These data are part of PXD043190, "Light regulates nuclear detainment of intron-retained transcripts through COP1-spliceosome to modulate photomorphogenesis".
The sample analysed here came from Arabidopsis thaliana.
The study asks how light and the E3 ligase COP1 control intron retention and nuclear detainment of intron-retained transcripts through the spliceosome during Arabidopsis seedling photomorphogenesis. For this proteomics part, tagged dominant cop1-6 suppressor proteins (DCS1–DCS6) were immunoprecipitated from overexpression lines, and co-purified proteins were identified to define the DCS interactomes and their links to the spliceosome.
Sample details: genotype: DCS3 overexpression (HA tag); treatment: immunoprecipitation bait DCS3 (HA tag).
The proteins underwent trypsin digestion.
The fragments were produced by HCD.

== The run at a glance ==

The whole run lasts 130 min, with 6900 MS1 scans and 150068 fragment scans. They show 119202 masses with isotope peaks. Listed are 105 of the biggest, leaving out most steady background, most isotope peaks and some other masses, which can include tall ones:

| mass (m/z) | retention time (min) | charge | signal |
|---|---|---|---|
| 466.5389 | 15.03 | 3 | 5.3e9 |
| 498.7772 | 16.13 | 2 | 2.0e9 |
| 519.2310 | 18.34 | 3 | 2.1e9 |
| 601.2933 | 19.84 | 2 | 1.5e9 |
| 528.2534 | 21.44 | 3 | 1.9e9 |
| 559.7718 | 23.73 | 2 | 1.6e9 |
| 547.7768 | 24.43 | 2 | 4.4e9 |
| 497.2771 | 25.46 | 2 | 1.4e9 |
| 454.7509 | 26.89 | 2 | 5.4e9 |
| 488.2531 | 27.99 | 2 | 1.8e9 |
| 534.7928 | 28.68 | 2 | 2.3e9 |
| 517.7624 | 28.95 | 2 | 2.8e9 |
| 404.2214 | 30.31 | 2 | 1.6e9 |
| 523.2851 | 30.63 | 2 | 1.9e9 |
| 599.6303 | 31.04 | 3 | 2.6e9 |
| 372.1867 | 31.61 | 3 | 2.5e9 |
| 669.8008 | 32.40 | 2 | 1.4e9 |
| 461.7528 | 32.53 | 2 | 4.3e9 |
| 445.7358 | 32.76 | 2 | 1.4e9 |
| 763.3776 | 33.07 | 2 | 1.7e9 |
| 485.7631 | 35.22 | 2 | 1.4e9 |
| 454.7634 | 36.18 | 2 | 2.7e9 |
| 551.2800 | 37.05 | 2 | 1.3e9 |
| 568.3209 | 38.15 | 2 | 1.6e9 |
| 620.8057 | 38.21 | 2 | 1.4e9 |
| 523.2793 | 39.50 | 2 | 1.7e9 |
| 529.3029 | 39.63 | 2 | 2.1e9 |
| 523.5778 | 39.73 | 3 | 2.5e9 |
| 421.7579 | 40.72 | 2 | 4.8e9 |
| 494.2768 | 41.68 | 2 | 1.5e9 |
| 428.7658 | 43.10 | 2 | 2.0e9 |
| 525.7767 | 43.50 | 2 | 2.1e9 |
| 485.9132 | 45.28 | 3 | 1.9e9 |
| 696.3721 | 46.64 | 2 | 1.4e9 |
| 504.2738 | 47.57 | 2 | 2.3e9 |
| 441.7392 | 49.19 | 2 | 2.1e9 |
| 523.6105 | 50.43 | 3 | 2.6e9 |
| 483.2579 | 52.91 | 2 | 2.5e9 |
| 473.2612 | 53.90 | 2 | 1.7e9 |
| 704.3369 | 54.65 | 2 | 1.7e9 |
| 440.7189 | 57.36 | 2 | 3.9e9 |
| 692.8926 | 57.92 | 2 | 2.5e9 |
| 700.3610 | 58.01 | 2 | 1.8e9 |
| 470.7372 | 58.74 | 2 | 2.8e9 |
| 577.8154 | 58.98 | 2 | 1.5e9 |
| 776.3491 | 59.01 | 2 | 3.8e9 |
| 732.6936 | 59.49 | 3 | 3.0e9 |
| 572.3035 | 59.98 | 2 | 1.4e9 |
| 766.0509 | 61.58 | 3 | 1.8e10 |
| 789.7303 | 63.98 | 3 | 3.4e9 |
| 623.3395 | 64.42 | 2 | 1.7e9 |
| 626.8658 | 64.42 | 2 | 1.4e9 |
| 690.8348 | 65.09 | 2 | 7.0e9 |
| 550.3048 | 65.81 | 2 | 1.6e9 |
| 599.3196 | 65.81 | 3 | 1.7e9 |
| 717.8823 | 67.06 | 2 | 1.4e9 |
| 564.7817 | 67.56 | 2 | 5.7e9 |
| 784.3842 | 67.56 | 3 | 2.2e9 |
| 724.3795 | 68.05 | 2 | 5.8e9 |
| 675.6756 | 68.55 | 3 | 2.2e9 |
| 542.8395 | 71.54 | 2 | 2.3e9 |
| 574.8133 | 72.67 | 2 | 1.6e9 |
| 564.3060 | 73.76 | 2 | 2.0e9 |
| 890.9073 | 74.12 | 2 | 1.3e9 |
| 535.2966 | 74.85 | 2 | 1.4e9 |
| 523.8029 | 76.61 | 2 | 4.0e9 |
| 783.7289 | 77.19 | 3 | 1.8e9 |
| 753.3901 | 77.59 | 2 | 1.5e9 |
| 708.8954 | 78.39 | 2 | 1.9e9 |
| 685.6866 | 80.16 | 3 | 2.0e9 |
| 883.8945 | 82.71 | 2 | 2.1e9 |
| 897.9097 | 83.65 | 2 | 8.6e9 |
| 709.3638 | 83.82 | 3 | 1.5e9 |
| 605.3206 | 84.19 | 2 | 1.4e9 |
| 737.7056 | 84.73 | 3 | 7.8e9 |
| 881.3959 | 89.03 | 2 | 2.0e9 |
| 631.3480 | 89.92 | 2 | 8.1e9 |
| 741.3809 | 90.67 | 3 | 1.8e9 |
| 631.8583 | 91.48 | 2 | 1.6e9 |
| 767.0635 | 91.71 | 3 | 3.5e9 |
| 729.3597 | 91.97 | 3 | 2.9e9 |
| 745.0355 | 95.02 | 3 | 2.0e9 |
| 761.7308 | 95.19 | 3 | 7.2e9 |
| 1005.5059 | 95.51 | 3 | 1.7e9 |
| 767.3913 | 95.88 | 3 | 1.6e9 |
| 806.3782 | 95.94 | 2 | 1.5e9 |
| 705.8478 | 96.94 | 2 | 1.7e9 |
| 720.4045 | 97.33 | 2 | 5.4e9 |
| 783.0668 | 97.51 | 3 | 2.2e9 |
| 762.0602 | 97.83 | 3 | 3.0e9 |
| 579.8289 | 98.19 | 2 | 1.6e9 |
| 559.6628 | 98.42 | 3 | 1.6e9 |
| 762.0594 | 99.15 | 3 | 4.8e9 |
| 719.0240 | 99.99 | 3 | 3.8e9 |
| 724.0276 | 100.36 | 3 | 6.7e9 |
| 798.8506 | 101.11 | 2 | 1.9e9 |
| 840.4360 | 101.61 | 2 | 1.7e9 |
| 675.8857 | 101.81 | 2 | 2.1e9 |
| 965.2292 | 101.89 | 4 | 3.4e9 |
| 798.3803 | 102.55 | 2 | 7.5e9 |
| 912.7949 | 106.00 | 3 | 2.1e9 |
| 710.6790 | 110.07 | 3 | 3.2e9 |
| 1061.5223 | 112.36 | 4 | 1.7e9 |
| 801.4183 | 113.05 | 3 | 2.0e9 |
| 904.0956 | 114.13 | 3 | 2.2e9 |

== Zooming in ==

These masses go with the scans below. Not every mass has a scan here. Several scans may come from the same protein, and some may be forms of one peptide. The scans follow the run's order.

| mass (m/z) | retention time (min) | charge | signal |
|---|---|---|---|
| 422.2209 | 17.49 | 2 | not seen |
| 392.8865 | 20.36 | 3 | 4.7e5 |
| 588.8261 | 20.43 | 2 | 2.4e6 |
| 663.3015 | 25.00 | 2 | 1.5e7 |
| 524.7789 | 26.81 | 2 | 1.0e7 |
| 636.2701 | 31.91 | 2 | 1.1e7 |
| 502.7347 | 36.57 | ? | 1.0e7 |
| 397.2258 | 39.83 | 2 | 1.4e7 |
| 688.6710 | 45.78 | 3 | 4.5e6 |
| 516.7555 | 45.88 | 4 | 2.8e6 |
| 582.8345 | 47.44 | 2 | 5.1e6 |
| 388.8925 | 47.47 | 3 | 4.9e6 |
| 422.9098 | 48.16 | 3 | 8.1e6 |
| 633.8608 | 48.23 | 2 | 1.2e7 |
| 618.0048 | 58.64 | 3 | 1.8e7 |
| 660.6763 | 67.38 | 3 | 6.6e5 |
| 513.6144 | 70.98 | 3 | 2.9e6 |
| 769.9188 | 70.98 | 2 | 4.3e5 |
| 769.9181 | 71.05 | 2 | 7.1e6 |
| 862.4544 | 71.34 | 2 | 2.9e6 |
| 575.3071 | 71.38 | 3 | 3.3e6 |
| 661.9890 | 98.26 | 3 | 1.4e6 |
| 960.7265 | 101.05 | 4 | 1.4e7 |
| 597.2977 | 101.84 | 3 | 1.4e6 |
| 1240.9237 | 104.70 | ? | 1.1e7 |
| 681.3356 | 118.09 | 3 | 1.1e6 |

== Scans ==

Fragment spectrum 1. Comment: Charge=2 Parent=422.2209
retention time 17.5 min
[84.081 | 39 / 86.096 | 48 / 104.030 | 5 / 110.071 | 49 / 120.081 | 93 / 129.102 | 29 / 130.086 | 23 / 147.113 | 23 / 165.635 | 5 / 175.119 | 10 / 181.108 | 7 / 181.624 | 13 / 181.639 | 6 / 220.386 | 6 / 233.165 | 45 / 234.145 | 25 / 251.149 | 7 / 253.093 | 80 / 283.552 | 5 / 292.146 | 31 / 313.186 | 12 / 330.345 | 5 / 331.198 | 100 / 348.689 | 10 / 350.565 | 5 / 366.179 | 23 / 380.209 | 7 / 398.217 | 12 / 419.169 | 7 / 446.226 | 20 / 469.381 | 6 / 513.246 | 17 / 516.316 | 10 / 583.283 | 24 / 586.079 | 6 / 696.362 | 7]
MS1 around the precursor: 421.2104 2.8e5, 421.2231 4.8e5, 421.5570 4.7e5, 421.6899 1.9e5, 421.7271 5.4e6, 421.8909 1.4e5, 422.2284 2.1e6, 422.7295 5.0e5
Best hit: FLHDPSK (confidence 99%)
Peak labels: 84.081 -> Imm-K-NH3, 86.096 -> Imm-L/I, 110.071 -> Imm-H, 120.081 -> Imm-F, 129.102 -> y_1-H2O, 130.086 -> y_1-NH3, 147.113 -> y_1, 233.165 -> a_2, 234.145 -> y_2, 251.149 -> internal-LH, 253.093 -> internal-HD, 292.146 -> y_5^2+, 313.186 -> y_3-H2O, 331.198 -> y_3, 348.689 -> y_6^2+, 366.179 -> internal-LHD, 380.209 -> b_3-H2O, 398.217 -> b_3, 446.226 -> y_4, 513.246 -> b_4, 583.283 -> y_5, 696.362 -> y_6

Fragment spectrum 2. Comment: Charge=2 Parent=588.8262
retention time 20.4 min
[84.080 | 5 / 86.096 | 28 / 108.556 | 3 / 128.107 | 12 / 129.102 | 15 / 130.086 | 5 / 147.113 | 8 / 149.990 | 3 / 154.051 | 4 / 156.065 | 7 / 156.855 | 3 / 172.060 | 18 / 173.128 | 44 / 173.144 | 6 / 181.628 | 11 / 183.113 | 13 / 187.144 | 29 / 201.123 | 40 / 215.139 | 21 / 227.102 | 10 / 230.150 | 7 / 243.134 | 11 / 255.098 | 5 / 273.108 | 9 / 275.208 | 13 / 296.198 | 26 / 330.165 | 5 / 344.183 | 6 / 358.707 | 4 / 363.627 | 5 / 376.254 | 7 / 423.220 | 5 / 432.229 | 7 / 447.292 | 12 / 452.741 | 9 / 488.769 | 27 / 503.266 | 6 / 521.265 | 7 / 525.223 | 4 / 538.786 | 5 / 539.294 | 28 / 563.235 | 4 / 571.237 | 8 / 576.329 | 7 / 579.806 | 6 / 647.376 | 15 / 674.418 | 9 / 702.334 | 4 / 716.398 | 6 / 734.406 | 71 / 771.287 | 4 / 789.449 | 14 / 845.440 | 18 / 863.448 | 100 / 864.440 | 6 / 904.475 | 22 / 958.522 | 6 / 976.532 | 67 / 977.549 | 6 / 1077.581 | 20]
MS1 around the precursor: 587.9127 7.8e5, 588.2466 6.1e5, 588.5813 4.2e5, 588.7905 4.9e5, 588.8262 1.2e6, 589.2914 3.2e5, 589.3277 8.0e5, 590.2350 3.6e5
Best hit: VTIESAEATKK (confidence 99%)
Peak labels: 84.080 -> Imm-K-NH3, 86.096 -> Imm-L/I, 129.102 -> y_1-H2O, 130.086 -> y_1-NH3, 147.113 -> y_1, 173.128 -> a_2, 183.113 -> b_2-H2O, 187.144 -> internal-TI-CO, 201.123 -> b_2, 215.139 -> internal-TI, 230.150 -> internal-TK, 243.134 -> internal-IE, 275.208 -> y_2, 296.198 -> b_3-H2O, 330.165 -> internal-IES, 344.183 -> internal-TIE, 376.254 -> y_3, 423.220 -> y_8-H2O^2+, 432.229 -> y_8^2+, 447.292 -> y_4, 488.769 -> y_9^2+, 539.294 -> y_10^2+, 576.329 -> y_5, 647.376 -> y_6, 716.398 -> y_7-H2O, 734.406 -> y_7, 845.440 -> y_8-H2O, 863.448 -> y_8, 958.522 -> y_9-H2O, 976.532 -> y_9, 1077.581 -> y_10

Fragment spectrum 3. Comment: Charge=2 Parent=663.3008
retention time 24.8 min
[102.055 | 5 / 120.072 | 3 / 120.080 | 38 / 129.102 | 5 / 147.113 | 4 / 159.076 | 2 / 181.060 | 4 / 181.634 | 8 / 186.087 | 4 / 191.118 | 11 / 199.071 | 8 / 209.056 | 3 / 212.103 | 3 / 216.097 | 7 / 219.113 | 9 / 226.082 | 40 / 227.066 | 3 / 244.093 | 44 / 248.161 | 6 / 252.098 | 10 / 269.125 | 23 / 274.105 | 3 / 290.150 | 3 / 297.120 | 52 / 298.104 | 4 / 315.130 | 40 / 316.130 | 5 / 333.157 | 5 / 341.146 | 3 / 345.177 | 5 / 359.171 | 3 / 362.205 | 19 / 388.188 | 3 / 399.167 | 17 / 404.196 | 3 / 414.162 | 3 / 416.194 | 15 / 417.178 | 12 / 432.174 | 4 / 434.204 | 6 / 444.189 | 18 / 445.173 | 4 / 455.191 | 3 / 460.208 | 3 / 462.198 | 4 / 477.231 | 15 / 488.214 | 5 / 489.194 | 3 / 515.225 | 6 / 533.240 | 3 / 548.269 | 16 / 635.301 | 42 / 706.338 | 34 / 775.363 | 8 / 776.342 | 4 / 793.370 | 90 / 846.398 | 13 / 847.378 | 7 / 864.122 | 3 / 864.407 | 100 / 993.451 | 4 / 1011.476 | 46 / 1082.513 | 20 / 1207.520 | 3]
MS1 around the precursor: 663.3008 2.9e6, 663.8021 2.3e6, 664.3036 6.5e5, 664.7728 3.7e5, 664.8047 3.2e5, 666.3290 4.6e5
Best hit: ENAFASASADNTK (confidence 99%)
Peak labels: 102.055 -> a_1, 120.080 -> Imm-F, 129.102 -> y_1-H2O, 147.113 -> y_1, 159.076 -> internal-AS, 186.087 -> internal-NA, 191.118 -> internal-AF-CO, 216.097 -> a_2, 219.113 -> internal-AF, 226.082 -> b_2-H2O, 227.066 -> b_2-NH3, 244.093 -> b_2, 248.161 -> y_2, 274.105 -> internal-SAD, 290.150 -> internal-AFA, 297.120 -> b_3-H2O, 298.104 -> b_3-NH3, 315.130 -> b_3, 333.157 -> internal-NAF, 345.177 -> y_3-NH3, 362.205 -> y_3, 404.196 -> internal-NAFA, 434.204 -> a_4, 444.189 -> b_4-H2O, 445.173 -> b_4-NH3, 460.208 -> y_4-NH3, 462.198 -> b_4, 477.231 -> y_4, 515.225 -> b_5-H2O, 533.240 -> b_5, 548.269 -> y_5, 635.301 -> y_6, 706.338 -> y_7, 775.363 -> y_8-H2O, 776.342 -> y_8-NH3, 793.370 -> y_8, 846.398 -> y_9-H2O, 847.378 -> y_9-NH3, 864.407 -> y_9, 1011.476 -> y_10, 1082.513 -> y_11

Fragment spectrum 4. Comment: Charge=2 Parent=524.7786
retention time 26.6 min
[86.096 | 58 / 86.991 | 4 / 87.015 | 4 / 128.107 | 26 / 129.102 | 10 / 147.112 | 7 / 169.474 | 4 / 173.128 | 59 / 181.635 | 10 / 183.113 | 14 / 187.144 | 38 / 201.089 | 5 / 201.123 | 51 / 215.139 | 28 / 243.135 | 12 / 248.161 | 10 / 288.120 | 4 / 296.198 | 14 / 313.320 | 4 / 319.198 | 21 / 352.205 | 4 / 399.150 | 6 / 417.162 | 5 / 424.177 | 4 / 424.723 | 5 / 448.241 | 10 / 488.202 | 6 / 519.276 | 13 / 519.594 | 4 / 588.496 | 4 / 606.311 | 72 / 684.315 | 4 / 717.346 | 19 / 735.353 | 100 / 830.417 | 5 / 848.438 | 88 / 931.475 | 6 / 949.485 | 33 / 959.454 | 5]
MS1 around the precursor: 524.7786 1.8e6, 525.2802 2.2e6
Relative to scan 2, the neutral mass is about 128.10 Da lighter. The peaks in common include scan 2's b_2 and y_1. Shifted by that mass: that scan's y_3 to 248.161 (y_2 here), y_4 to 319.198 (y_3 here), y_5 to 448.241 (y_4 here), y_6 to 519.276 (y_5 here), y_7 to 606.311 (y_6 here).
Best hit: VTIESAEATK (confidence 99%)
Peak labels: 86.096 -> Imm-L/I, 129.102 -> y_1-H2O, 147.112 -> y_1, 173.128 -> a_2, 183.113 -> b_2-H2O, 187.144 -> internal-TI-CO, 201.089 -> internal-AE, 201.123 -> b_2, 215.139 -> internal-TI, 243.135 -> internal-IE, 248.161 -> y_2, 288.120 -> internal-ESA, 296.198 -> b_3-H2O, 319.198 -> y_3, 417.162 -> internal-ESAE, 424.723 -> y_8^2+, 448.241 -> y_4, 519.276 -> y_5, 606.311 -> y_6, 717.346 -> y_7-H2O, 735.353 -> y_7, 848.438 -> y_8, 931.475 -> y_9-H2O, 949.485 -> y_9

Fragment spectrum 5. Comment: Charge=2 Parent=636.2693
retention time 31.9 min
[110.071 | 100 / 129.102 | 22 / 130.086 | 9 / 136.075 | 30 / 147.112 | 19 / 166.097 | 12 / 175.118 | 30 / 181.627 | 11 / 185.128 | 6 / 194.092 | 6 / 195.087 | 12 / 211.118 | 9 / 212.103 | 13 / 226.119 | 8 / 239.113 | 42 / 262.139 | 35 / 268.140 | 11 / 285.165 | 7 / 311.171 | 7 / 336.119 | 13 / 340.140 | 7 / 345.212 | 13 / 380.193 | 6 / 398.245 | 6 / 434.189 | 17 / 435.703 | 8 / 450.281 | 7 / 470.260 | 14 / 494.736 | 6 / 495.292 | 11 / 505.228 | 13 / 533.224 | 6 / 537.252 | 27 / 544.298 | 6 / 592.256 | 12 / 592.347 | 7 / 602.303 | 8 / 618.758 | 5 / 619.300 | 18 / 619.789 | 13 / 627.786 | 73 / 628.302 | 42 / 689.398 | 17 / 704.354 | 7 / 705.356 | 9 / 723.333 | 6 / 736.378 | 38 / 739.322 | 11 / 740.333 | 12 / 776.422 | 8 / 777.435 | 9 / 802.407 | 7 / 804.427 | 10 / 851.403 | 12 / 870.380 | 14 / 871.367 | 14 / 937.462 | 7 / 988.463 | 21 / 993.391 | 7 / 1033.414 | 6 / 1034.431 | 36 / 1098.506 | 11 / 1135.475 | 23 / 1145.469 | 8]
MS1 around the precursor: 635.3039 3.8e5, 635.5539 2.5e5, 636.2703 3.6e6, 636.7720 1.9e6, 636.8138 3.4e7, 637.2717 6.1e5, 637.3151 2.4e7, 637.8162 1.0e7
Best hit: HTYMFSAGDDK (confidence 99%)
Peak labels: 110.071 -> Imm-H, 129.102 -> y_1-H2O, 130.086 -> y_1-NH3, 136.075 -> Imm-Y, 147.112 -> y_1, 211.118 -> a_2, 239.113 -> b_2, 262.139 -> y_2, 434.189 -> y_4, 505.228 -> y_5, 533.224 -> b_4, 592.256 -> y_6, 739.322 -> y_7, 870.380 -> y_8, 1033.414 -> y_9

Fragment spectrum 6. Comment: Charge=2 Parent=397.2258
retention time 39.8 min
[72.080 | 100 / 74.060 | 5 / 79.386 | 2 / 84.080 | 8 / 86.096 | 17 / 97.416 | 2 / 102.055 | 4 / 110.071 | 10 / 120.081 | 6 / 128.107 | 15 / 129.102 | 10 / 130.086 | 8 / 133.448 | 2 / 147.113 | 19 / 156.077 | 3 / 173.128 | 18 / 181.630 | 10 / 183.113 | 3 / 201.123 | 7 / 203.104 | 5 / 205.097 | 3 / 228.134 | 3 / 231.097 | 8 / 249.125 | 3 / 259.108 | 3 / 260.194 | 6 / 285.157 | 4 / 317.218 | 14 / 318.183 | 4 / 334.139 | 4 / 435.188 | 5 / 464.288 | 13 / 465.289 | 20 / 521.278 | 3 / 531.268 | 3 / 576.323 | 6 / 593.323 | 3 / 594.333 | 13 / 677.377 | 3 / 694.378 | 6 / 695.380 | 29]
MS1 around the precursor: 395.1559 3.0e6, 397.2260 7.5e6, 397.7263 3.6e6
Best hit: VTEFGLK (confidence 95%)
Peak labels: 72.080 -> Imm-V, 74.060 -> Imm-T, 84.080 -> Imm-K-NH3, 86.096 -> Imm-L/I, 102.055 -> Imm-E, 120.081 -> Imm-F, 129.102 -> y_1-H2O, 130.086 -> y_1-NH3, 147.113 -> y_1, 173.128 -> a_2, 183.113 -> b_2-H2O, 201.123 -> b_2, 203.104 -> internal-TE-CO, 205.097 -> internal-FG, 231.097 -> internal-TE, 260.194 -> y_2, 317.218 -> y_3, 318.183 -> internal-FGL, 334.139 -> internal-EFG, 435.188 -> internal-TEFG, 464.288 -> y_4, 593.323 -> y_5, 694.378 -> y_6

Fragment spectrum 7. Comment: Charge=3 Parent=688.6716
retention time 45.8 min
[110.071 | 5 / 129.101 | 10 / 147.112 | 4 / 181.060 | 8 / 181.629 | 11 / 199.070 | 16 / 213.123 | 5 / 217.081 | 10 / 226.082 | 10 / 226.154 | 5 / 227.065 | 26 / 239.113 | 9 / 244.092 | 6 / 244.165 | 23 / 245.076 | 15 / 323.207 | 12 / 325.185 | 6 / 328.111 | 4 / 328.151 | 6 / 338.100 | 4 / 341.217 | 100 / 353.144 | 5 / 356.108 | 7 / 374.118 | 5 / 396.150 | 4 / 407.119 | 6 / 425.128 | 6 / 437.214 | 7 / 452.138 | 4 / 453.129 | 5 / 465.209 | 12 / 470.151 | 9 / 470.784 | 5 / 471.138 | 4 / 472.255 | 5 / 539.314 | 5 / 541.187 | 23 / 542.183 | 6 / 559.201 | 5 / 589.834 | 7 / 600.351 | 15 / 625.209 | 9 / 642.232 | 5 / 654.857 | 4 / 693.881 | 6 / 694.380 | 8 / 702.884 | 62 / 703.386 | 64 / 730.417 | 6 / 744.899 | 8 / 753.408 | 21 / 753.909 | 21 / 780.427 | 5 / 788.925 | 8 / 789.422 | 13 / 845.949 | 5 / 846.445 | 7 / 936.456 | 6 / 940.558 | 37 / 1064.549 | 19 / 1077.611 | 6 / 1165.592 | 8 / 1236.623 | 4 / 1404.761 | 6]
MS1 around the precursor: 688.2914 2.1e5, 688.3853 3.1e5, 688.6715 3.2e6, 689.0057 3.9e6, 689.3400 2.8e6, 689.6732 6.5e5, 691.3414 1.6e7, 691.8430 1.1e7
Best hit: EDENATPETHPINFKPPK (confidence 99%)
Peak labels: 110.071 -> Imm-H, 129.101 -> y_1-H2O, 147.112 -> y_1, 217.081 -> a_2, 226.082 -> internal-EN-H2O, 226.154 -> y_2-H2O, 227.065 -> b_2-H2O, 239.113 -> internal-TH, 244.092 -> internal-EN, 244.165 -> y_2, 245.076 -> b_2, 323.207 -> y_3-H2O, 325.185 -> internal-PIN, 328.151 -> internal-TPE, 341.217 -> y_3, 356.108 -> b_3-H2O, 374.118 -> b_3, 465.209 -> internal-PETH, 470.151 -> b_4-H2O, 470.784 -> y_8^2+, 471.138 -> b_4-NH3, 472.255 -> internal-PINF, 539.314 -> y_9^2+, 541.187 -> b_5-H2O, 559.201 -> b_5, 589.834 -> y_10^2+, 600.351 -> internal-PINFK, 642.232 -> b_6-H2O, 693.881 -> y_12-H2O^2+, 694.380 -> y_12-H2O^2+ isotope, 702.884 -> y_12^2+, 703.386 -> y_12^2+ isotope, 730.417 -> y_6, 744.899 -> y_13-NH3^2+, 753.408 -> y_13^2+, 753.909 -> y_13^2+ isotope, 788.925 -> y_14^2+, 789.422 -> y_14^2+ isotope, 845.949 -> y_15^2+, 846.445 -> y_15^2+ isotope, 940.558 -> y_8, 1077.611 -> y_9, 1404.761 -> y_12

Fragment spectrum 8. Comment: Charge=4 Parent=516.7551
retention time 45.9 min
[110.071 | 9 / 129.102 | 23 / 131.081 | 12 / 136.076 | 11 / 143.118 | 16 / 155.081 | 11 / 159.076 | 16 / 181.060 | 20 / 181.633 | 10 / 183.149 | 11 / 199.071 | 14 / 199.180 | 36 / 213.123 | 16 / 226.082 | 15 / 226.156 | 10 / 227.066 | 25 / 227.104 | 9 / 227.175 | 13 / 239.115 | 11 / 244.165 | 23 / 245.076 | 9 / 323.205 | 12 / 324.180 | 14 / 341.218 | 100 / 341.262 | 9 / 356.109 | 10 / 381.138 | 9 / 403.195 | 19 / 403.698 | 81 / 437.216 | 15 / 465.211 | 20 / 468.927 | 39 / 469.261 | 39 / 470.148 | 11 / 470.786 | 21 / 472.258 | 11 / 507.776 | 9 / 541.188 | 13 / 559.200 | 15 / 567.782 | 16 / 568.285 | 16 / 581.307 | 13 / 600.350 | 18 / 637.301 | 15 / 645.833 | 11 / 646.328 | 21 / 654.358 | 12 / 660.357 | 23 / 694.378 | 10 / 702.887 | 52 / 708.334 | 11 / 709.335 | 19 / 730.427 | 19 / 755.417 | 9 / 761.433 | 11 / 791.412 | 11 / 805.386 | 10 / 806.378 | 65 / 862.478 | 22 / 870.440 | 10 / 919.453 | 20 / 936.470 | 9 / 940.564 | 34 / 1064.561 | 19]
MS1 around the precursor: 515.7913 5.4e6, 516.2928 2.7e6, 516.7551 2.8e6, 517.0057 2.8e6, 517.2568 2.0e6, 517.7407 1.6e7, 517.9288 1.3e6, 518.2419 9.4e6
Same neutral mass as scan 7, at another charge and at about the same time. Recurring here: scan 7's b_2, b_5, y_2, y_3, y_6, y_8, y_8^2+ and y_12^2+.
Best hit: EDENATPETHPINFKPPK (confidence 90%)
Peak labels: 110.071 -> Imm-H, 129.102 -> y_1-H2O, 226.156 -> y_2-H2O, 227.066 -> b_2-H2O, 244.165 -> y_2, 245.076 -> b_2, 323.205 -> y_3-H2O, 341.218 -> y_3, 356.109 -> b_3-H2O, 465.211 -> internal-PETH, 468.927 -> y_12^3+, 469.261 -> y_12^3+ isotope, 470.148 -> b_4-H2O, 470.786 -> y_8^2+, 472.258 -> internal-PINF, 541.188 -> b_5-H2O, 559.200 -> b_5, 600.350 -> internal-PINFK, 654.358 -> y_11^2+, 694.378 -> y_12-NH3^2+, 702.887 -> y_12^2+, 730.427 -> y_6, 940.564 -> y_8

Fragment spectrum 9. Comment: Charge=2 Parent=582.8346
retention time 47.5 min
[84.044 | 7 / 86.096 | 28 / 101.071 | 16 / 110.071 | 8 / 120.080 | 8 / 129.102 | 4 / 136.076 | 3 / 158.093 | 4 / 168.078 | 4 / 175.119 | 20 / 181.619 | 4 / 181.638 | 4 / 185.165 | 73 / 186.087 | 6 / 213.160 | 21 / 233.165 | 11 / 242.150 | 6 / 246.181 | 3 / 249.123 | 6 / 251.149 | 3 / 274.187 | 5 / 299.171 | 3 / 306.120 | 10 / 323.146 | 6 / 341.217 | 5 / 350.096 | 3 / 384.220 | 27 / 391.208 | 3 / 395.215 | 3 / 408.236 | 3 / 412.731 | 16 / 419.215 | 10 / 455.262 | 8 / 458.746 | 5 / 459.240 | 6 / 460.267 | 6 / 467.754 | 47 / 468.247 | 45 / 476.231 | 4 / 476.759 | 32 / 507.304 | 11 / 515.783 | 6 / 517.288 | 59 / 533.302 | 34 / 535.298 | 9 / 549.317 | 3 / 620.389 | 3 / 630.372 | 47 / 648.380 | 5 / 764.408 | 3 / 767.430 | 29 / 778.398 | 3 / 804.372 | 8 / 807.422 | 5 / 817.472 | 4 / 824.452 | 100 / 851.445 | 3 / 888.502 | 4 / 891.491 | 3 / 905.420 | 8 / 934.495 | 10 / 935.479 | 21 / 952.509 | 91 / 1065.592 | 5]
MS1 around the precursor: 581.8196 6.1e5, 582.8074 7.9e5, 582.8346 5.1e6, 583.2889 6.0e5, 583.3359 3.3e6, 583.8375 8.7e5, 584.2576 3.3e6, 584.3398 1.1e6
Best hit: VIQGHLGWVR (confidence 80%); else VLQGHLGWVR (confidence 15%)
These differ only by I and L, which have the same mass.
Peak labels (top candidate): 84.044 -> Imm-Q-NH3, 86.096 -> Imm-L/I, 101.071 -> Imm-Q, 110.071 -> Imm-H, 158.093 -> y_1-NH3, 175.119 -> y_1, 185.165 -> a_2, 186.087 -> internal-QG, 213.160 -> b_2, 242.150 -> internal-IQ, 251.149 -> internal-HL, 274.187 -> y_2, 299.171 -> internal-IQG, 323.146 -> internal-QGH, 341.217 -> b_3, 384.220 -> y_6^2+, 412.731 -> y_7^2+, 460.267 -> y_3, 468.247 -> y_8-NH3^2+, 476.759 -> y_8^2+, 507.304 -> a_5, 517.288 -> y_4, 533.302 -> y_9^2+, 535.298 -> b_5, 620.389 -> a_6, 630.372 -> y_5, 648.380 -> b_6, 767.430 -> y_6, 807.422 -> y_7-NH3, 824.452 -> y_7, 891.491 -> b_8, 935.479 -> y_8-NH3, 952.509 -> y_8, 1065.592 -> y_9

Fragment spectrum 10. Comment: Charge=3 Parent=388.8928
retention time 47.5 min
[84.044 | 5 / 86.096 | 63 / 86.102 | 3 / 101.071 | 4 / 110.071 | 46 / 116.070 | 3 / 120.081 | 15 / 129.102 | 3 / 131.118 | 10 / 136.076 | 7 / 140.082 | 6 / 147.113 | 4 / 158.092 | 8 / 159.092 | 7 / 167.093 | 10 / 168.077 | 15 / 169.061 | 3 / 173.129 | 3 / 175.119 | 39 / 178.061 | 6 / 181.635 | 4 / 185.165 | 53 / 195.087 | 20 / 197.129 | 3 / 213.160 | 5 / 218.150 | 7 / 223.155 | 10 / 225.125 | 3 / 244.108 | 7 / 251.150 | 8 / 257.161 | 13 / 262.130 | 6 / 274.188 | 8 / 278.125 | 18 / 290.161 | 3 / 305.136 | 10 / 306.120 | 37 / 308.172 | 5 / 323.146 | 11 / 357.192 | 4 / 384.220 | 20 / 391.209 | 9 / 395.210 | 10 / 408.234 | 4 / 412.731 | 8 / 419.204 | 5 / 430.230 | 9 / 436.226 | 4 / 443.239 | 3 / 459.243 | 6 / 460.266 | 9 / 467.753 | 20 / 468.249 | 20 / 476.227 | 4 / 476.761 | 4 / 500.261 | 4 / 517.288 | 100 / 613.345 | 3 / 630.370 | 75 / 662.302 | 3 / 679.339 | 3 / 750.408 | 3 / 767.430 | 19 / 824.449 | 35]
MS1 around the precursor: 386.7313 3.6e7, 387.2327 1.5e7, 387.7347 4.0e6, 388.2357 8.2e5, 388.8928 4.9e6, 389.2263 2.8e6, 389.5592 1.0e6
Best hit: VIQGHLGWVR (confidence 80%); else VLQGHLGWVR (confidence 15%)
These differ only by I and L, which have the same mass.
Peak labels (top candidate): 84.044 -> Imm-Q-NH3, 86.096 -> Imm-L/I, 101.071 -> Imm-Q, 110.071 -> Imm-H, 158.092 -> y_1-NH3, 159.092 -> Imm-W, 167.093 -> internal-GH-CO, 175.119 -> y_1, 185.165 -> a_2, 195.087 -> internal-GH, 213.160 -> b_2, 223.155 -> internal-HL-CO, 244.108 -> internal-GW, 251.150 -> internal-HL, 257.161 -> y_2-NH3, 274.188 -> y_2, 308.172 -> internal-GHL, 323.146 -> internal-QGH, 357.192 -> internal-LGW, 384.220 -> y_6^2+, 412.731 -> y_7^2+, 443.239 -> y_3-NH3, 460.266 -> y_3, 468.249 -> y_8-NH3^2+, 476.761 -> y_8^2+, 500.261 -> y_4-NH3, 517.288 -> y_4, 613.345 -> y_5-NH3, 630.370 -> y_5, 750.408 -> y_6-NH3, 767.430 -> y_6, 824.449 -> y_7

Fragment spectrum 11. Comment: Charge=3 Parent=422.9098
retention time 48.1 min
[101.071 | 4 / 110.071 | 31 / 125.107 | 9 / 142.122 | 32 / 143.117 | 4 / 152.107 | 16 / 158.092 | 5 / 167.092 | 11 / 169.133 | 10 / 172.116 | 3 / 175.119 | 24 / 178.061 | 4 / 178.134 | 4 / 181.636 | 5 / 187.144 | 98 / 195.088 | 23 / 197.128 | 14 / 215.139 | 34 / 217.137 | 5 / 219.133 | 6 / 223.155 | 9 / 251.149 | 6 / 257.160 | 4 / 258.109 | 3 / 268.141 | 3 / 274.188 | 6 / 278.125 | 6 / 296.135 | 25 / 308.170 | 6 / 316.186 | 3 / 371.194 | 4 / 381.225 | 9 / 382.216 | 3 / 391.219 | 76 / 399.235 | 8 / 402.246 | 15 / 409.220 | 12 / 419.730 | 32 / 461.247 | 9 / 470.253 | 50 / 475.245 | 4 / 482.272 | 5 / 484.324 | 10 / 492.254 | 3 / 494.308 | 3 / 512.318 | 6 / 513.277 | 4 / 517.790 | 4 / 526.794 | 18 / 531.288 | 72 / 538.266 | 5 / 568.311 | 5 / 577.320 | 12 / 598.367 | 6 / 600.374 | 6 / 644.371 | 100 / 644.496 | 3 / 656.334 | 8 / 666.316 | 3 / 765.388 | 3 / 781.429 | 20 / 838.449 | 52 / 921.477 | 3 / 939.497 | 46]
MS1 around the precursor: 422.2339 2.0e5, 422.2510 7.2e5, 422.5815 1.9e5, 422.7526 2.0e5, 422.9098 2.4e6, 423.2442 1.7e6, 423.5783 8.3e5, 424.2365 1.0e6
Best hit: LTLTGHIEQVR (confidence 99%)
Peak labels: 101.071 -> Imm-Q, 110.071 -> Imm-H, 158.092 -> y_1-NH3, 167.092 -> internal-GH-CO, 175.119 -> y_1, 187.144 -> a_2, 195.088 -> internal-GH, 197.128 -> b_2-H2O, 215.139 -> b_2, 223.155 -> internal-HI-CO, 251.149 -> internal-HI, 257.160 -> y_2-NH3, 258.109 -> internal-EQ, 274.188 -> y_2, 278.125 -> internal-TGH-H2O, 296.135 -> internal-TGH, 308.170 -> internal-GHI, 316.186 -> internal-TLT, 371.194 -> internal-IEQ, 382.216 -> y_6-H2O^2+, 391.219 -> y_6^2+, 402.246 -> y_3, 409.220 -> internal-LTGH, 419.730 -> y_7^2+, 461.247 -> y_8-H2O^2+, 470.253 -> y_8^2+, 513.277 -> y_4-H2O, 517.790 -> y_9-H2O^2+, 526.794 -> y_9^2+, 531.288 -> y_4, 568.311 -> y_10-H2O^2+, 577.320 -> y_10^2+, 644.371 -> y_5, 781.429 -> y_6, 838.449 -> y_7, 939.497 -> y_8

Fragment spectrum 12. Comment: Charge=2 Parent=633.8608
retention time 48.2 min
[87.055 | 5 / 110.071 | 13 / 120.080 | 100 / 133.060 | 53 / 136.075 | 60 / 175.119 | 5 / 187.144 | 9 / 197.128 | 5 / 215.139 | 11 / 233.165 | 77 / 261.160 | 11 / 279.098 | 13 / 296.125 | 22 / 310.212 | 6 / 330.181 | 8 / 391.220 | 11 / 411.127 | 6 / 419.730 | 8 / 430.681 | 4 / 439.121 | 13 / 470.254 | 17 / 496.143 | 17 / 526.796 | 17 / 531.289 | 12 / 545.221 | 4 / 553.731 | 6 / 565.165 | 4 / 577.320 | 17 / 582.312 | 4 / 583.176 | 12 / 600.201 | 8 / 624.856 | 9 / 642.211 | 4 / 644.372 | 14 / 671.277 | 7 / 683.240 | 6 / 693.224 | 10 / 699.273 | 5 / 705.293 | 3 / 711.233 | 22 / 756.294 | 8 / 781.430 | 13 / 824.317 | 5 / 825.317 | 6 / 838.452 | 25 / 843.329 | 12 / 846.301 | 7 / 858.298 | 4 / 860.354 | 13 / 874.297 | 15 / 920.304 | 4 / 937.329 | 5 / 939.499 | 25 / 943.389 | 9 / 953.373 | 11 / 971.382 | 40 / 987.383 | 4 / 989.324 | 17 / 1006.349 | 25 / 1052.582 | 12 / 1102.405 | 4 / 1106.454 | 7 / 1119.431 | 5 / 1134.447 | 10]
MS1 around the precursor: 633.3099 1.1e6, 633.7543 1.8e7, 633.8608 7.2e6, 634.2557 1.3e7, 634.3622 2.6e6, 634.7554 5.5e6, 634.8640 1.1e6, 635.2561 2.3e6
The same neutral mass as scan 11, at another charge and at about the same time. Shared peaks include that scan's y_6, y_6^2+, y_7, y_7^2+, y_8, y_8^2+, y_9^2+ and y_10^2+.
Best hit: LTLTGHIEQVR (confidence 99%)
Peak labels: 110.071 -> Imm-H, 175.119 -> y_1, 187.144 -> a_2, 197.128 -> b_2-H2O, 215.139 -> b_2, 310.212 -> b_3-H2O, 391.220 -> y_6^2+, 419.730 -> y_7^2+, 470.254 -> y_8^2+, 526.796 -> y_9^2+, 531.289 -> y_4, 577.320 -> y_10^2+, 624.856 -> prec-H2O^2+, 644.372 -> y_5, 781.430 -> y_6, 838.452 -> y_7, 939.499 -> y_8, 1052.582 -> y_9

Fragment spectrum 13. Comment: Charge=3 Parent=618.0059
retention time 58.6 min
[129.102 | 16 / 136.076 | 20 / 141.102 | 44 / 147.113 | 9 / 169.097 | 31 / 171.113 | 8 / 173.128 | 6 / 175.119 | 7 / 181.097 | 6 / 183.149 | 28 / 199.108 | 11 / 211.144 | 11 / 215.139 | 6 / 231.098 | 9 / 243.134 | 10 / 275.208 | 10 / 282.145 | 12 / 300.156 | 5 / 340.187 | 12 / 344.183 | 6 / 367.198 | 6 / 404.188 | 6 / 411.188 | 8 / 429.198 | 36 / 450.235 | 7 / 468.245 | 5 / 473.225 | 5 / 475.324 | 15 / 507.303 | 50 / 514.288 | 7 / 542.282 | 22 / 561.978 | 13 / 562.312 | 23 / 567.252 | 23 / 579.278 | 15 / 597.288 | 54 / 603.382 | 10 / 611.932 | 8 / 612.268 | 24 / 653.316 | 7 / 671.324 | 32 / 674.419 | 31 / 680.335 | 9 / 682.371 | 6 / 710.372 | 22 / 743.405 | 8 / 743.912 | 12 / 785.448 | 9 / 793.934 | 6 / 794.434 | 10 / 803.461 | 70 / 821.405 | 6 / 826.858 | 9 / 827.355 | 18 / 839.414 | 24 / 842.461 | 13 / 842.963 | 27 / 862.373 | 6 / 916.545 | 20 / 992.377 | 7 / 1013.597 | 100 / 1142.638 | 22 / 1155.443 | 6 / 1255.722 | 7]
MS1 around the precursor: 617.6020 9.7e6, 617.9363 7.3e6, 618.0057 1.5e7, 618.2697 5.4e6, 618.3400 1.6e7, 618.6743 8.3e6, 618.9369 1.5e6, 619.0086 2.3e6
Best hit: PAPTTEIEPIEAQSLKK (confidence 99%)
Peak labels: 129.102 -> y_1-H2O, 141.102 -> a_2, 147.113 -> y_1, 169.097 -> b_2, 171.113 -> internal-PT-CO, 181.097 -> internal-PT-H2O, 183.149 -> internal-PI-CO, 199.108 -> internal-PT, 211.144 -> internal-PI, 215.139 -> internal-EI-CO, 231.098 -> internal-TE, 243.134 -> internal-EI, 275.208 -> y_2, 282.145 -> internal-PTT-H2O, 300.156 -> internal-PTT, 340.187 -> internal-IEP, 344.183 -> internal-TEI, 367.198 -> b_4, 429.198 -> internal-PTTE, 450.235 -> b_5-H2O, 468.245 -> b_5, 473.225 -> internal-TEIE, 475.324 -> y_4, 507.303 -> y_9^2+, 542.282 -> internal-PTTEI, 561.978 -> y_15^3+, 562.312 -> y_15^3+ isotope, 579.278 -> b_6-H2O, 597.288 -> b_6, 603.382 -> y_5, 671.324 -> internal-PTTEIE, 674.419 -> y_6, 710.372 -> b_7, 743.405 -> y_13^2+, 743.912 -> y_13^2+ isotope, 785.448 -> y_7-H2O, 793.934 -> y_14^2+, 794.434 -> y_14^2+ isotope, 803.461 -> y_7, 821.405 -> b_8-H2O, 839.414 -> b_8, 842.461 -> y_15^2+, 916.545 -> y_8, 1013.597 -> y_9, 1142.638 -> y_10, 1255.722 -> y_11

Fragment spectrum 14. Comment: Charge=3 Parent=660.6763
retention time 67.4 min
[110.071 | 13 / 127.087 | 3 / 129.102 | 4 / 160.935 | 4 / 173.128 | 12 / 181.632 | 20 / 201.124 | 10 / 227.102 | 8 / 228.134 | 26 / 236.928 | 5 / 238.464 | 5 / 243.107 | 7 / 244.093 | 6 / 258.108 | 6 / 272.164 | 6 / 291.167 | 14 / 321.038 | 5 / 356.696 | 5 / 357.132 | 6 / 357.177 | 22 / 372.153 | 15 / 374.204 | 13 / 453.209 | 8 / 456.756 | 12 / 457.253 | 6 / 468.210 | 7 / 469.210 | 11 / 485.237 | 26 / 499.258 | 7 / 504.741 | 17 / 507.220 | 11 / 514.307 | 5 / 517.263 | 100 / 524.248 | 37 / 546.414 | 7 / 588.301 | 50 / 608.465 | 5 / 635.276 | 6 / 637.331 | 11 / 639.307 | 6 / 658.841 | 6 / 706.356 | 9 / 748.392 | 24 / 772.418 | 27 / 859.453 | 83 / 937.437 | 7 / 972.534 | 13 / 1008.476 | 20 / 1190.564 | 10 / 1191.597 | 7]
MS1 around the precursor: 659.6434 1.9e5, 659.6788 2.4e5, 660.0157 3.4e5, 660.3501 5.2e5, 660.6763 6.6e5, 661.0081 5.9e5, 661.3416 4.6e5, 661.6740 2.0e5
Best hit: INEQPGPSNALSLAAPEGSK (confidence 90%)
Peak labels: 129.102 -> y_1-H2O, 173.128 -> internal-LS-CO, 201.124 -> internal-LS, 227.102 -> internal-PE, 228.134 -> b_2, 244.093 -> internal-NE, 258.108 -> internal-EQ, 291.167 -> y_3, 357.177 -> b_3, 372.153 -> internal-NEQ, 453.209 -> internal-PGPSN, 468.210 -> b_4-NH3, 485.237 -> b_4, 517.263 -> y_5, 524.248 -> internal-PGPSNA, 588.301 -> y_6, 639.307 -> b_6, 748.392 -> y_16^2+, 772.418 -> y_8, 859.453 -> y_9, 937.437 -> b_9, 972.534 -> y_10, 1008.476 -> b_10

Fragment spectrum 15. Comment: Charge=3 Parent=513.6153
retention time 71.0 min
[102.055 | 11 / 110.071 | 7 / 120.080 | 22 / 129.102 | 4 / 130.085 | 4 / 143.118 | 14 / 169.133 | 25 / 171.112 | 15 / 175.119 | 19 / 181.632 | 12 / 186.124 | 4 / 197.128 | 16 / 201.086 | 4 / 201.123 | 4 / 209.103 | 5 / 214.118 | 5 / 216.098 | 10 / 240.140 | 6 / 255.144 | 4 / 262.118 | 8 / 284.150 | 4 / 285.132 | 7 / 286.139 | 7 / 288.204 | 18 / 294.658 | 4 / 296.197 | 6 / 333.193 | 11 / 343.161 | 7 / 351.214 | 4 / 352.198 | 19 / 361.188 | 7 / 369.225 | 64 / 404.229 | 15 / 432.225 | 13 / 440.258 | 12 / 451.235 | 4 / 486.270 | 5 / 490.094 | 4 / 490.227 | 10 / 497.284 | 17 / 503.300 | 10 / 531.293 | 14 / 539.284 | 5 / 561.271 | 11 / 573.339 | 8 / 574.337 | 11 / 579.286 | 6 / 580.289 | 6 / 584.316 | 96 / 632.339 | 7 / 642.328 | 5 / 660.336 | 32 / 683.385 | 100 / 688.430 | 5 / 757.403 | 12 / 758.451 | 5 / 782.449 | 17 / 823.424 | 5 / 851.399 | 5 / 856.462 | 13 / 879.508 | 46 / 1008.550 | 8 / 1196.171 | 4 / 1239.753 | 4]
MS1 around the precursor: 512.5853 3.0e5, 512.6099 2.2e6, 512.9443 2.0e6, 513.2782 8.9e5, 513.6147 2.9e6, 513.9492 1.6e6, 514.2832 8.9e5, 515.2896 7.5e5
Best hit: VAFGGVEPVVSQPPR (confidence 99%)
Peak labels: 102.055 -> Imm-E, 120.080 -> Imm-F, 143.118 -> a_2, 169.133 -> internal-PV-CO, 171.112 -> b_2, 175.119 -> y_1, 197.128 -> internal-PV, 214.118 -> internal-GGV, 216.098 -> internal-SQ, 255.144 -> y_2-NH3, 262.118 -> internal-FGG, 284.150 -> y_5-NH3^2+, 286.139 -> internal-GVE, 296.197 -> internal-PVV, 333.193 -> y_6-H2O^2+, 343.161 -> internal-GGVE, 351.214 -> y_3-H2O, 352.198 -> y_3-NH3, 361.188 -> internal-FGGV, 369.225 -> y_3, 404.229 -> a_5, 432.225 -> b_5, 440.258 -> y_8^2+, 497.284 -> y_4, 503.300 -> a_6, 531.293 -> b_6, 584.316 -> y_5, 632.339 -> a_7, 642.328 -> b_7-H2O, 660.336 -> b_7, 683.385 -> y_6, 782.449 -> y_7, 856.462 -> b_9, 879.508 -> y_8, 1008.550 -> y_9

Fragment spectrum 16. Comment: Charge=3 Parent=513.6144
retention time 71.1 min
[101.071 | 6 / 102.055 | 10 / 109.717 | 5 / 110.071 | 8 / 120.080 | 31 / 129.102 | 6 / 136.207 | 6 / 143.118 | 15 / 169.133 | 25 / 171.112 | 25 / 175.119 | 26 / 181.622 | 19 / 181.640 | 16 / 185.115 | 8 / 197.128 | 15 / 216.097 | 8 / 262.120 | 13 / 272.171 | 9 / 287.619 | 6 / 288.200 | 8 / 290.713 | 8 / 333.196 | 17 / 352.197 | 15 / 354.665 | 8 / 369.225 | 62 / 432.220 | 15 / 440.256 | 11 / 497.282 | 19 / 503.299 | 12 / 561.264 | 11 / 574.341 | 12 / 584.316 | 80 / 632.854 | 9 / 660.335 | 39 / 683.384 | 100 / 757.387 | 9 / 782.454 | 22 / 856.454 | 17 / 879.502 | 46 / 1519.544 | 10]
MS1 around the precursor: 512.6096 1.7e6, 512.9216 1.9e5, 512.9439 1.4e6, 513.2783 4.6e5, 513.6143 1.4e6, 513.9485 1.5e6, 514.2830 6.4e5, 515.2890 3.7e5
Same precursor as scan 15 and at about the same time. Recurring here: scan 15's y_1, y_3, y_4, y_5, y_6, y_7, y_8 and y_8^2+.
Best hit: VAFGGVEPVVSQPPR (confidence 99%)
Peak labels: 101.071 -> Imm-Q, 102.055 -> Imm-E, 120.080 -> Imm-F, 143.118 -> a_2, 169.133 -> internal-PV-CO, 171.112 -> b_2, 175.119 -> y_1, 185.115 -> y_3^2+, 197.128 -> internal-PV, 216.097 -> internal-SQ, 262.120 -> internal-FGG, 272.171 -> y_2, 352.197 -> y_3-NH3, 369.225 -> y_3, 432.220 -> b_5, 440.256 -> y_8^2+, 497.282 -> y_4, 584.316 -> y_5, 660.335 -> b_7, 683.384 -> y_6, 757.387 -> b_8, 782.454 -> y_7, 856.454 -> b_9, 879.502 -> y_8

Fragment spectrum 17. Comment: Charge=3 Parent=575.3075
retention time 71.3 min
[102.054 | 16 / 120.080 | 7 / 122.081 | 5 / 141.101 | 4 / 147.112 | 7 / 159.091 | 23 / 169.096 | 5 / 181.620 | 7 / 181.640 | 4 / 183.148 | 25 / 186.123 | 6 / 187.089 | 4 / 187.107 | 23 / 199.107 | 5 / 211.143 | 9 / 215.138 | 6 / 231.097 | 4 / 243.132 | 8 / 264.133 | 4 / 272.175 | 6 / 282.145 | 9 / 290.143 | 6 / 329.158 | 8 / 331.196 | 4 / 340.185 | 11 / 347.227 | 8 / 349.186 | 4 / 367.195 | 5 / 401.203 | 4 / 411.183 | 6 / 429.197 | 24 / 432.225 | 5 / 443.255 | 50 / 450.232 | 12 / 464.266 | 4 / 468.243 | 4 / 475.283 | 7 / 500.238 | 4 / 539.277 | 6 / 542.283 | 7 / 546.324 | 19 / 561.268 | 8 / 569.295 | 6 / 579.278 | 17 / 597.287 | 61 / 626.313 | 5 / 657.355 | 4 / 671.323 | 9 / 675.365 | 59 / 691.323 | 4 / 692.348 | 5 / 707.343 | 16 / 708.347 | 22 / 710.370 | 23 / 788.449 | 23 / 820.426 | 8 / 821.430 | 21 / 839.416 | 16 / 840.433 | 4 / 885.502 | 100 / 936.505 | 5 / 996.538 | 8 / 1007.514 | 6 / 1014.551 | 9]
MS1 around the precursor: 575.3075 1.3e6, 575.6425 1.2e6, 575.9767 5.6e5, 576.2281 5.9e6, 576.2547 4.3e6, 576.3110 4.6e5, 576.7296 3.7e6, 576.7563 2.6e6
Relative to scan 13, this peptide measures about 128.10 Da lighter. Recurring here: scan 13's b_2, b_4, b_5, b_6, b_7, b_8 and y_1. Moved by the same mass: that scan's y_4 to 347.227 (y_3 here), y_5 to 475.283 (y_4 here), y_6 to 546.324 (y_5 here), y_7 to 675.365 (y_6 here), y_8 to 788.449 (y_7 here).
Best hit: PAPTTEIEPIEAQSLK (confidence 99%)
Peak labels: 102.054 -> Imm-E, 141.101 -> a_2, 147.112 -> y_1, 169.096 -> b_2, 183.148 -> internal-PI-CO, 199.107 -> internal-PT, 211.143 -> internal-PI, 215.138 -> internal-EI-CO, 231.097 -> internal-TE, 243.132 -> internal-EI, 340.185 -> internal-IEP, 347.227 -> y_3, 349.186 -> b_4-H2O, 367.195 -> b_4, 429.197 -> internal-PTTE, 443.255 -> y_8^2+, 450.232 -> b_5-H2O, 468.243 -> b_5, 475.283 -> y_4, 539.277 -> internal-PIEAQ, 542.283 -> internal-PTTEI, 546.324 -> y_5, 569.295 -> a_6, 579.278 -> b_6-H2O, 597.287 -> b_6, 626.313 -> internal-PIEAQS, 657.355 -> y_6-H2O, 671.323 -> internal-PTTEIE, 675.365 -> y_6, 710.370 -> b_7, 788.449 -> y_7, 839.416 -> b_8, 885.502 -> y_8, 996.538 -> y_9-H2O, 1014.551 -> y_9

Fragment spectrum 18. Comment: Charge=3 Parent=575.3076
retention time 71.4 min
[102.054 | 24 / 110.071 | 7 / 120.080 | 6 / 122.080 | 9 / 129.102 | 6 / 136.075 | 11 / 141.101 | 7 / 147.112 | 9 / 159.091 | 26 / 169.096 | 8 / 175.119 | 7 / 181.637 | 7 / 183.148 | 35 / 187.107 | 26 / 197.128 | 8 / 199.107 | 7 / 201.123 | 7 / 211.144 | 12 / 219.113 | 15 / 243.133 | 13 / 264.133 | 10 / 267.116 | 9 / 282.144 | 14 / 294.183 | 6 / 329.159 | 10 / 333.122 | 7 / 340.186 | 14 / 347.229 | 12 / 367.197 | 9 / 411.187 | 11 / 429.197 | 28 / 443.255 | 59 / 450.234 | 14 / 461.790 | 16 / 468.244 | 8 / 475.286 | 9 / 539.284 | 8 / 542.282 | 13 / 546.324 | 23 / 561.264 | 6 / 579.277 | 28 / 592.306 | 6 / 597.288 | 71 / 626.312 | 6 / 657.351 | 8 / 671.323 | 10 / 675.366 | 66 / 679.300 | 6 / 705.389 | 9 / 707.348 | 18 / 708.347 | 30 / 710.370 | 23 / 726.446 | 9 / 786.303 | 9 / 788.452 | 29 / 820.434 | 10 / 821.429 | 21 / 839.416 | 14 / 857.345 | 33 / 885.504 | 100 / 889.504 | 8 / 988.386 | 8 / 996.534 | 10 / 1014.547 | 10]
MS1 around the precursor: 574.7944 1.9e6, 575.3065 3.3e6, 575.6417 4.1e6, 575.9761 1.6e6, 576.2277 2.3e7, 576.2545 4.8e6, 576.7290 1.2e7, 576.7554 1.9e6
Same precursor as scan 17 and at about the same time. Recurring here: scan 17's y_3, y_4, y_5, y_6, y_7, y_8, y_8^2+ and y_9.
Best hit: PAPTTEIEPIEAQSLK (confidence 99%)
Peak labels: 102.054 -> Imm-E, 129.102 -> y_1-H2O, 141.101 -> a_2, 147.112 -> y_1, 169.096 -> b_2, 183.148 -> internal-PI-CO, 199.107 -> internal-PT, 201.123 -> internal-SL, 211.144 -> internal-PI, 243.133 -> internal-EI, 340.186 -> internal-IEP, 347.229 -> y_3, 367.197 -> b_4, 429.197 -> internal-PTTE, 443.255 -> y_8^2+, 450.234 -> b_5-H2O, 468.244 -> b_5, 475.286 -> y_4, 539.284 -> internal-PIEAQ, 542.282 -> internal-PTTEI, 546.324 -> y_5, 579.277 -> b_6-H2O, 597.288 -> b_6, 626.312 -> internal-PIEAQS, 657.351 -> y_6-H2O, 671.323 -> internal-PTTEIE, 675.366 -> y_6, 710.370 -> b_7, 788.452 -> y_7, 839.416 -> b_8, 885.504 -> y_8, 996.534 -> y_9-H2O, 1014.547 -> y_9

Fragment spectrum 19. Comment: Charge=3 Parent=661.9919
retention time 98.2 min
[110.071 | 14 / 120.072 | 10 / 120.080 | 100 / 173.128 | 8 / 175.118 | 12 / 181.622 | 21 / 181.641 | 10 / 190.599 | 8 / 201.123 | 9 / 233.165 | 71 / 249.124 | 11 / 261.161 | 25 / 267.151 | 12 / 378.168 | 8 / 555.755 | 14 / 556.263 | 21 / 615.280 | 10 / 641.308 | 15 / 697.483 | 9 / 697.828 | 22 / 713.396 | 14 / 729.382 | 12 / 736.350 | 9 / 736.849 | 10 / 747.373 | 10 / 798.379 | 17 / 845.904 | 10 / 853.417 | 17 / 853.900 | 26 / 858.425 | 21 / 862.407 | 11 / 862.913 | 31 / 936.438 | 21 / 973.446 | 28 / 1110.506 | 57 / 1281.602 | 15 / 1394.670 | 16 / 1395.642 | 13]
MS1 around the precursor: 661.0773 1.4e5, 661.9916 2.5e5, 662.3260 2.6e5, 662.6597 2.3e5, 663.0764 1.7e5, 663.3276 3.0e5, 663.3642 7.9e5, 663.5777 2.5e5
Best hit: LFETVNGIHDEMFYLR (confidence 99%)
Peak labels: 110.071 -> Imm-H, 120.080 -> Imm-F, 173.128 -> internal-TV-CO, 175.118 -> y_1, 201.123 -> internal-TV, 233.165 -> a_2, 261.161 -> b_2, 378.168 -> internal-FET, 555.755 -> y_8^2+, 697.828 -> y_11^2+, 729.382 -> y_5, 747.373 -> y_12^2+, 853.417 -> y_14-H2O^2+, 853.900 -> y_14-NH3^2+, 858.425 -> y_6, 862.407 -> y_14^2+, 973.446 -> y_7, 1110.506 -> y_8, 1394.670 -> y_11

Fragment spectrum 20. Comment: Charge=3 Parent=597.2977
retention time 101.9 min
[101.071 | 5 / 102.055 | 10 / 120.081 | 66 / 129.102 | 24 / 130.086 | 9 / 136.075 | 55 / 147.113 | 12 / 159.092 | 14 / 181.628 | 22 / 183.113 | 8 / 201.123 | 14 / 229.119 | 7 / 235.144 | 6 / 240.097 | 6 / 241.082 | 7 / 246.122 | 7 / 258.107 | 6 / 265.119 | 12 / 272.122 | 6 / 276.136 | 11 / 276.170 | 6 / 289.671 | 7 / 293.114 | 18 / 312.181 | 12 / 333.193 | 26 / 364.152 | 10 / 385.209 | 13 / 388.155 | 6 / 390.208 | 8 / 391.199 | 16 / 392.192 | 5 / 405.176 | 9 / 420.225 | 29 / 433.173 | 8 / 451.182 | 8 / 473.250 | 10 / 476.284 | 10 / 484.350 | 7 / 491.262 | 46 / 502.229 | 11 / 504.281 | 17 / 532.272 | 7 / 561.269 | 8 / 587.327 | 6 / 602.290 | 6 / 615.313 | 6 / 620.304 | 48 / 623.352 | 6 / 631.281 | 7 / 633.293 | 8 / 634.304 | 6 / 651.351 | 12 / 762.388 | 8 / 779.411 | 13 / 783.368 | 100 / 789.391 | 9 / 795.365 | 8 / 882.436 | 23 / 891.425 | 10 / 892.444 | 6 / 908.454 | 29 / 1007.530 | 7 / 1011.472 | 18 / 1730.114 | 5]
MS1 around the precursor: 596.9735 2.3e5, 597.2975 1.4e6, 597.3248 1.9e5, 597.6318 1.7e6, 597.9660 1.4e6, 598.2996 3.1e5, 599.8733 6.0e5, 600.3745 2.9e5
Best hit: FKDIFQEVYEASWK (confidence 99%)
Peak labels: 101.071 -> Imm-Q, 102.055 -> Imm-E, 120.081 -> Imm-F, 129.102 -> y_1-H2O, 130.086 -> y_1-NH3, 136.075 -> Imm-Y, 147.113 -> y_1, 159.092 -> Imm-W, 201.123 -> internal-DI-CO, 229.119 -> internal-DI, 240.097 -> internal-QE-H2O, 258.107 -> internal-QE, 265.119 -> internal-YE-CO, 276.136 -> internal-FQ, 276.170 -> b_2, 293.114 -> internal-YE, 333.193 -> y_2, 364.152 -> internal-YEA, 390.208 -> b_6^2+, 391.199 -> b_3, 392.192 -> y_6^2+, 405.176 -> internal-FQE, 420.225 -> y_3, 451.182 -> internal-YEAS, 473.250 -> y_4-H2O, 476.284 -> a_4, 491.262 -> y_4, 504.281 -> b_4, 561.269 -> y_9-H2O^2+, 602.290 -> y_5-H2O, 620.304 -> y_5, 623.352 -> a_5, 651.351 -> b_5, 762.388 -> b_6-NH3, 779.411 -> b_6, 783.368 -> y_6, 882.436 -> y_7, 891.425 -> b_7-NH3, 908.454 -> b_7, 1007.530 -> b_8, 1011.472 -> y_8

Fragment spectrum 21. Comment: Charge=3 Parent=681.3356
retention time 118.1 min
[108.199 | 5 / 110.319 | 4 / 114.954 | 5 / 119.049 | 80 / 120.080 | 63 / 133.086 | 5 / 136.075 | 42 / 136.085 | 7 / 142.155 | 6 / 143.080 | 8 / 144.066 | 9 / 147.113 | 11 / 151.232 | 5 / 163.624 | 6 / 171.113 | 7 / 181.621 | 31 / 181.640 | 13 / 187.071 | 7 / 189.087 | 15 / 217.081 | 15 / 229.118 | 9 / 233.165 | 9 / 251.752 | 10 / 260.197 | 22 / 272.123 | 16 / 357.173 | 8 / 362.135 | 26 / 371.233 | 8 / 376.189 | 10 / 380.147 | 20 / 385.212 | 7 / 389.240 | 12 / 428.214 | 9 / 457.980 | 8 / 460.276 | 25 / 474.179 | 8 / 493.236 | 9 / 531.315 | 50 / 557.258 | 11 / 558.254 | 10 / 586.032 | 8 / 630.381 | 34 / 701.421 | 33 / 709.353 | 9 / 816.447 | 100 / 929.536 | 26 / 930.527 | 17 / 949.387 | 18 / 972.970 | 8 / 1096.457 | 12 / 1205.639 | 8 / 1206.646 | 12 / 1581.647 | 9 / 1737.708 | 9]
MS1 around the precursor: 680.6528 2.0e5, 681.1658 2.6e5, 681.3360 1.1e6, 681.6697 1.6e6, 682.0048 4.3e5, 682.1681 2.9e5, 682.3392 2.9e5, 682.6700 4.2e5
Best hit: DTYLNTEEFIDAVAAELK (confidence 99%)
Peak labels: 120.080 -> Imm-F, 136.075 -> Imm-Y, 143.080 -> internal-AA, 147.113 -> y_1, 171.113 -> internal-AV, 187.071 -> internal-DA, 189.087 -> a_2, 217.081 -> b_2, 229.118 -> internal-ID, 260.197 -> y_2, 272.123 -> internal-AAE, 362.135 -> b_3-H2O, 371.233 -> y_3-H2O, 376.189 -> internal-FID, 380.147 -> b_3, 385.212 -> internal-AAEL, 389.240 -> y_3, 460.276 -> y_4, 493.236 -> b_4, 531.315 -> y_5, 630.381 -> y_6, 701.421 -> y_7, 816.447 -> y_8, 929.536 -> y_9, 949.387 -> b_8-NH3, 1096.457 -> b_9-NH3, 1205.639 -> y_11, 1206.646 -> y_11 isotope

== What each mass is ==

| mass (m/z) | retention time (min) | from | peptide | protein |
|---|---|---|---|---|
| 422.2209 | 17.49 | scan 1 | FLHDPSK | SBP1 (or a close relative) |
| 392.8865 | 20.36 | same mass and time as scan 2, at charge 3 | VTIESAEATKK | CICDH |
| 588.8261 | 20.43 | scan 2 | VTIESAEATKK | CICDH |
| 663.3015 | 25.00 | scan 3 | ENAFASASADNTK | PRL1 |
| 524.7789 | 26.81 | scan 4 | VTIESAEATK | CICDH |
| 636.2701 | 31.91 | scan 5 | HTYMFSAGDDK | PRL1 (or a close relative) |
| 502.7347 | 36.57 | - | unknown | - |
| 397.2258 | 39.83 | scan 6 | VTEFGLK | CICDH |
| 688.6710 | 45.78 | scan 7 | EDENATPETHPINFKPPK | PRL1 |
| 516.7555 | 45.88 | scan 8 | EDENATPETHPINFKPPK | PRL1 |
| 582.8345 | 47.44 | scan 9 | VIQGHLGWVR (I or L uncertain) | PRL1 (or a close relative) |
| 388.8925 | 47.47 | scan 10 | VIQGHLGWVR (I or L uncertain) | PRL1 (or a close relative) |
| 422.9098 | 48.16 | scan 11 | LTLTGHIEQVR | PRL1 |
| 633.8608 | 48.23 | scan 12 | LTLTGHIEQVR | PRL1 |
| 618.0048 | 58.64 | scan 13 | PAPTTEIEPIEAQSLKK | PRL1 |
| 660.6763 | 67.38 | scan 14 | INEQPGPSNALSLAAPEGSK | PRL1 |
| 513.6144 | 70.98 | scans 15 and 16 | VAFGGVEPVVSQPPR | PRL1 |
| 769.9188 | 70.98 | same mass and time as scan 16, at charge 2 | VAFGGVEPVVSQPPR | PRL1 |
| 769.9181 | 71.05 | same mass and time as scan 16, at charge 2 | VAFGGVEPVVSQPPR | PRL1 |
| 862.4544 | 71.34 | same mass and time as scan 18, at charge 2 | PAPTTEIEPIEAQSLK | PRL1 |
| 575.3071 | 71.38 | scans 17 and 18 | PAPTTEIEPIEAQSLK | PRL1 |
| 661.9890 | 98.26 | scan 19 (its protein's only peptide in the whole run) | LFETVNGIHDEMFYLR | At1g14010 (rests on one peptide) |
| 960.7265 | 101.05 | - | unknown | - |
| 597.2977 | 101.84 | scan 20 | FKDIFQEVYEASWK | CICDH |
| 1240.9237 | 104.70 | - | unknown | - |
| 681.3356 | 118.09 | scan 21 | DTYLNTEEFIDAVAAELK | CICDH |

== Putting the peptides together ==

- Scans 2, 4, 6, 20 and 21: 5 peptides of Cytosolic isocitrate dehydrogenase [NADP] (CICDH, Q9SRZ6). These scans cover residues 58-68, 85-91, 223-236 and 388-405 of its 410 residues.
- Scans 3, 5, 7, 8, 9, 10, 11, 12, 13, 14, 15, 16, 17 and 18: 9 peptides of Protein pleiotropic regulatory locus 1 (PRL1, Q42384). These scans cover residues 2-18, 56-70, 75-94, 171-180, 212-222, 230-240, 356-368 and 464-481 of its 486 residues. 2 of the peptides could also come from a close relative.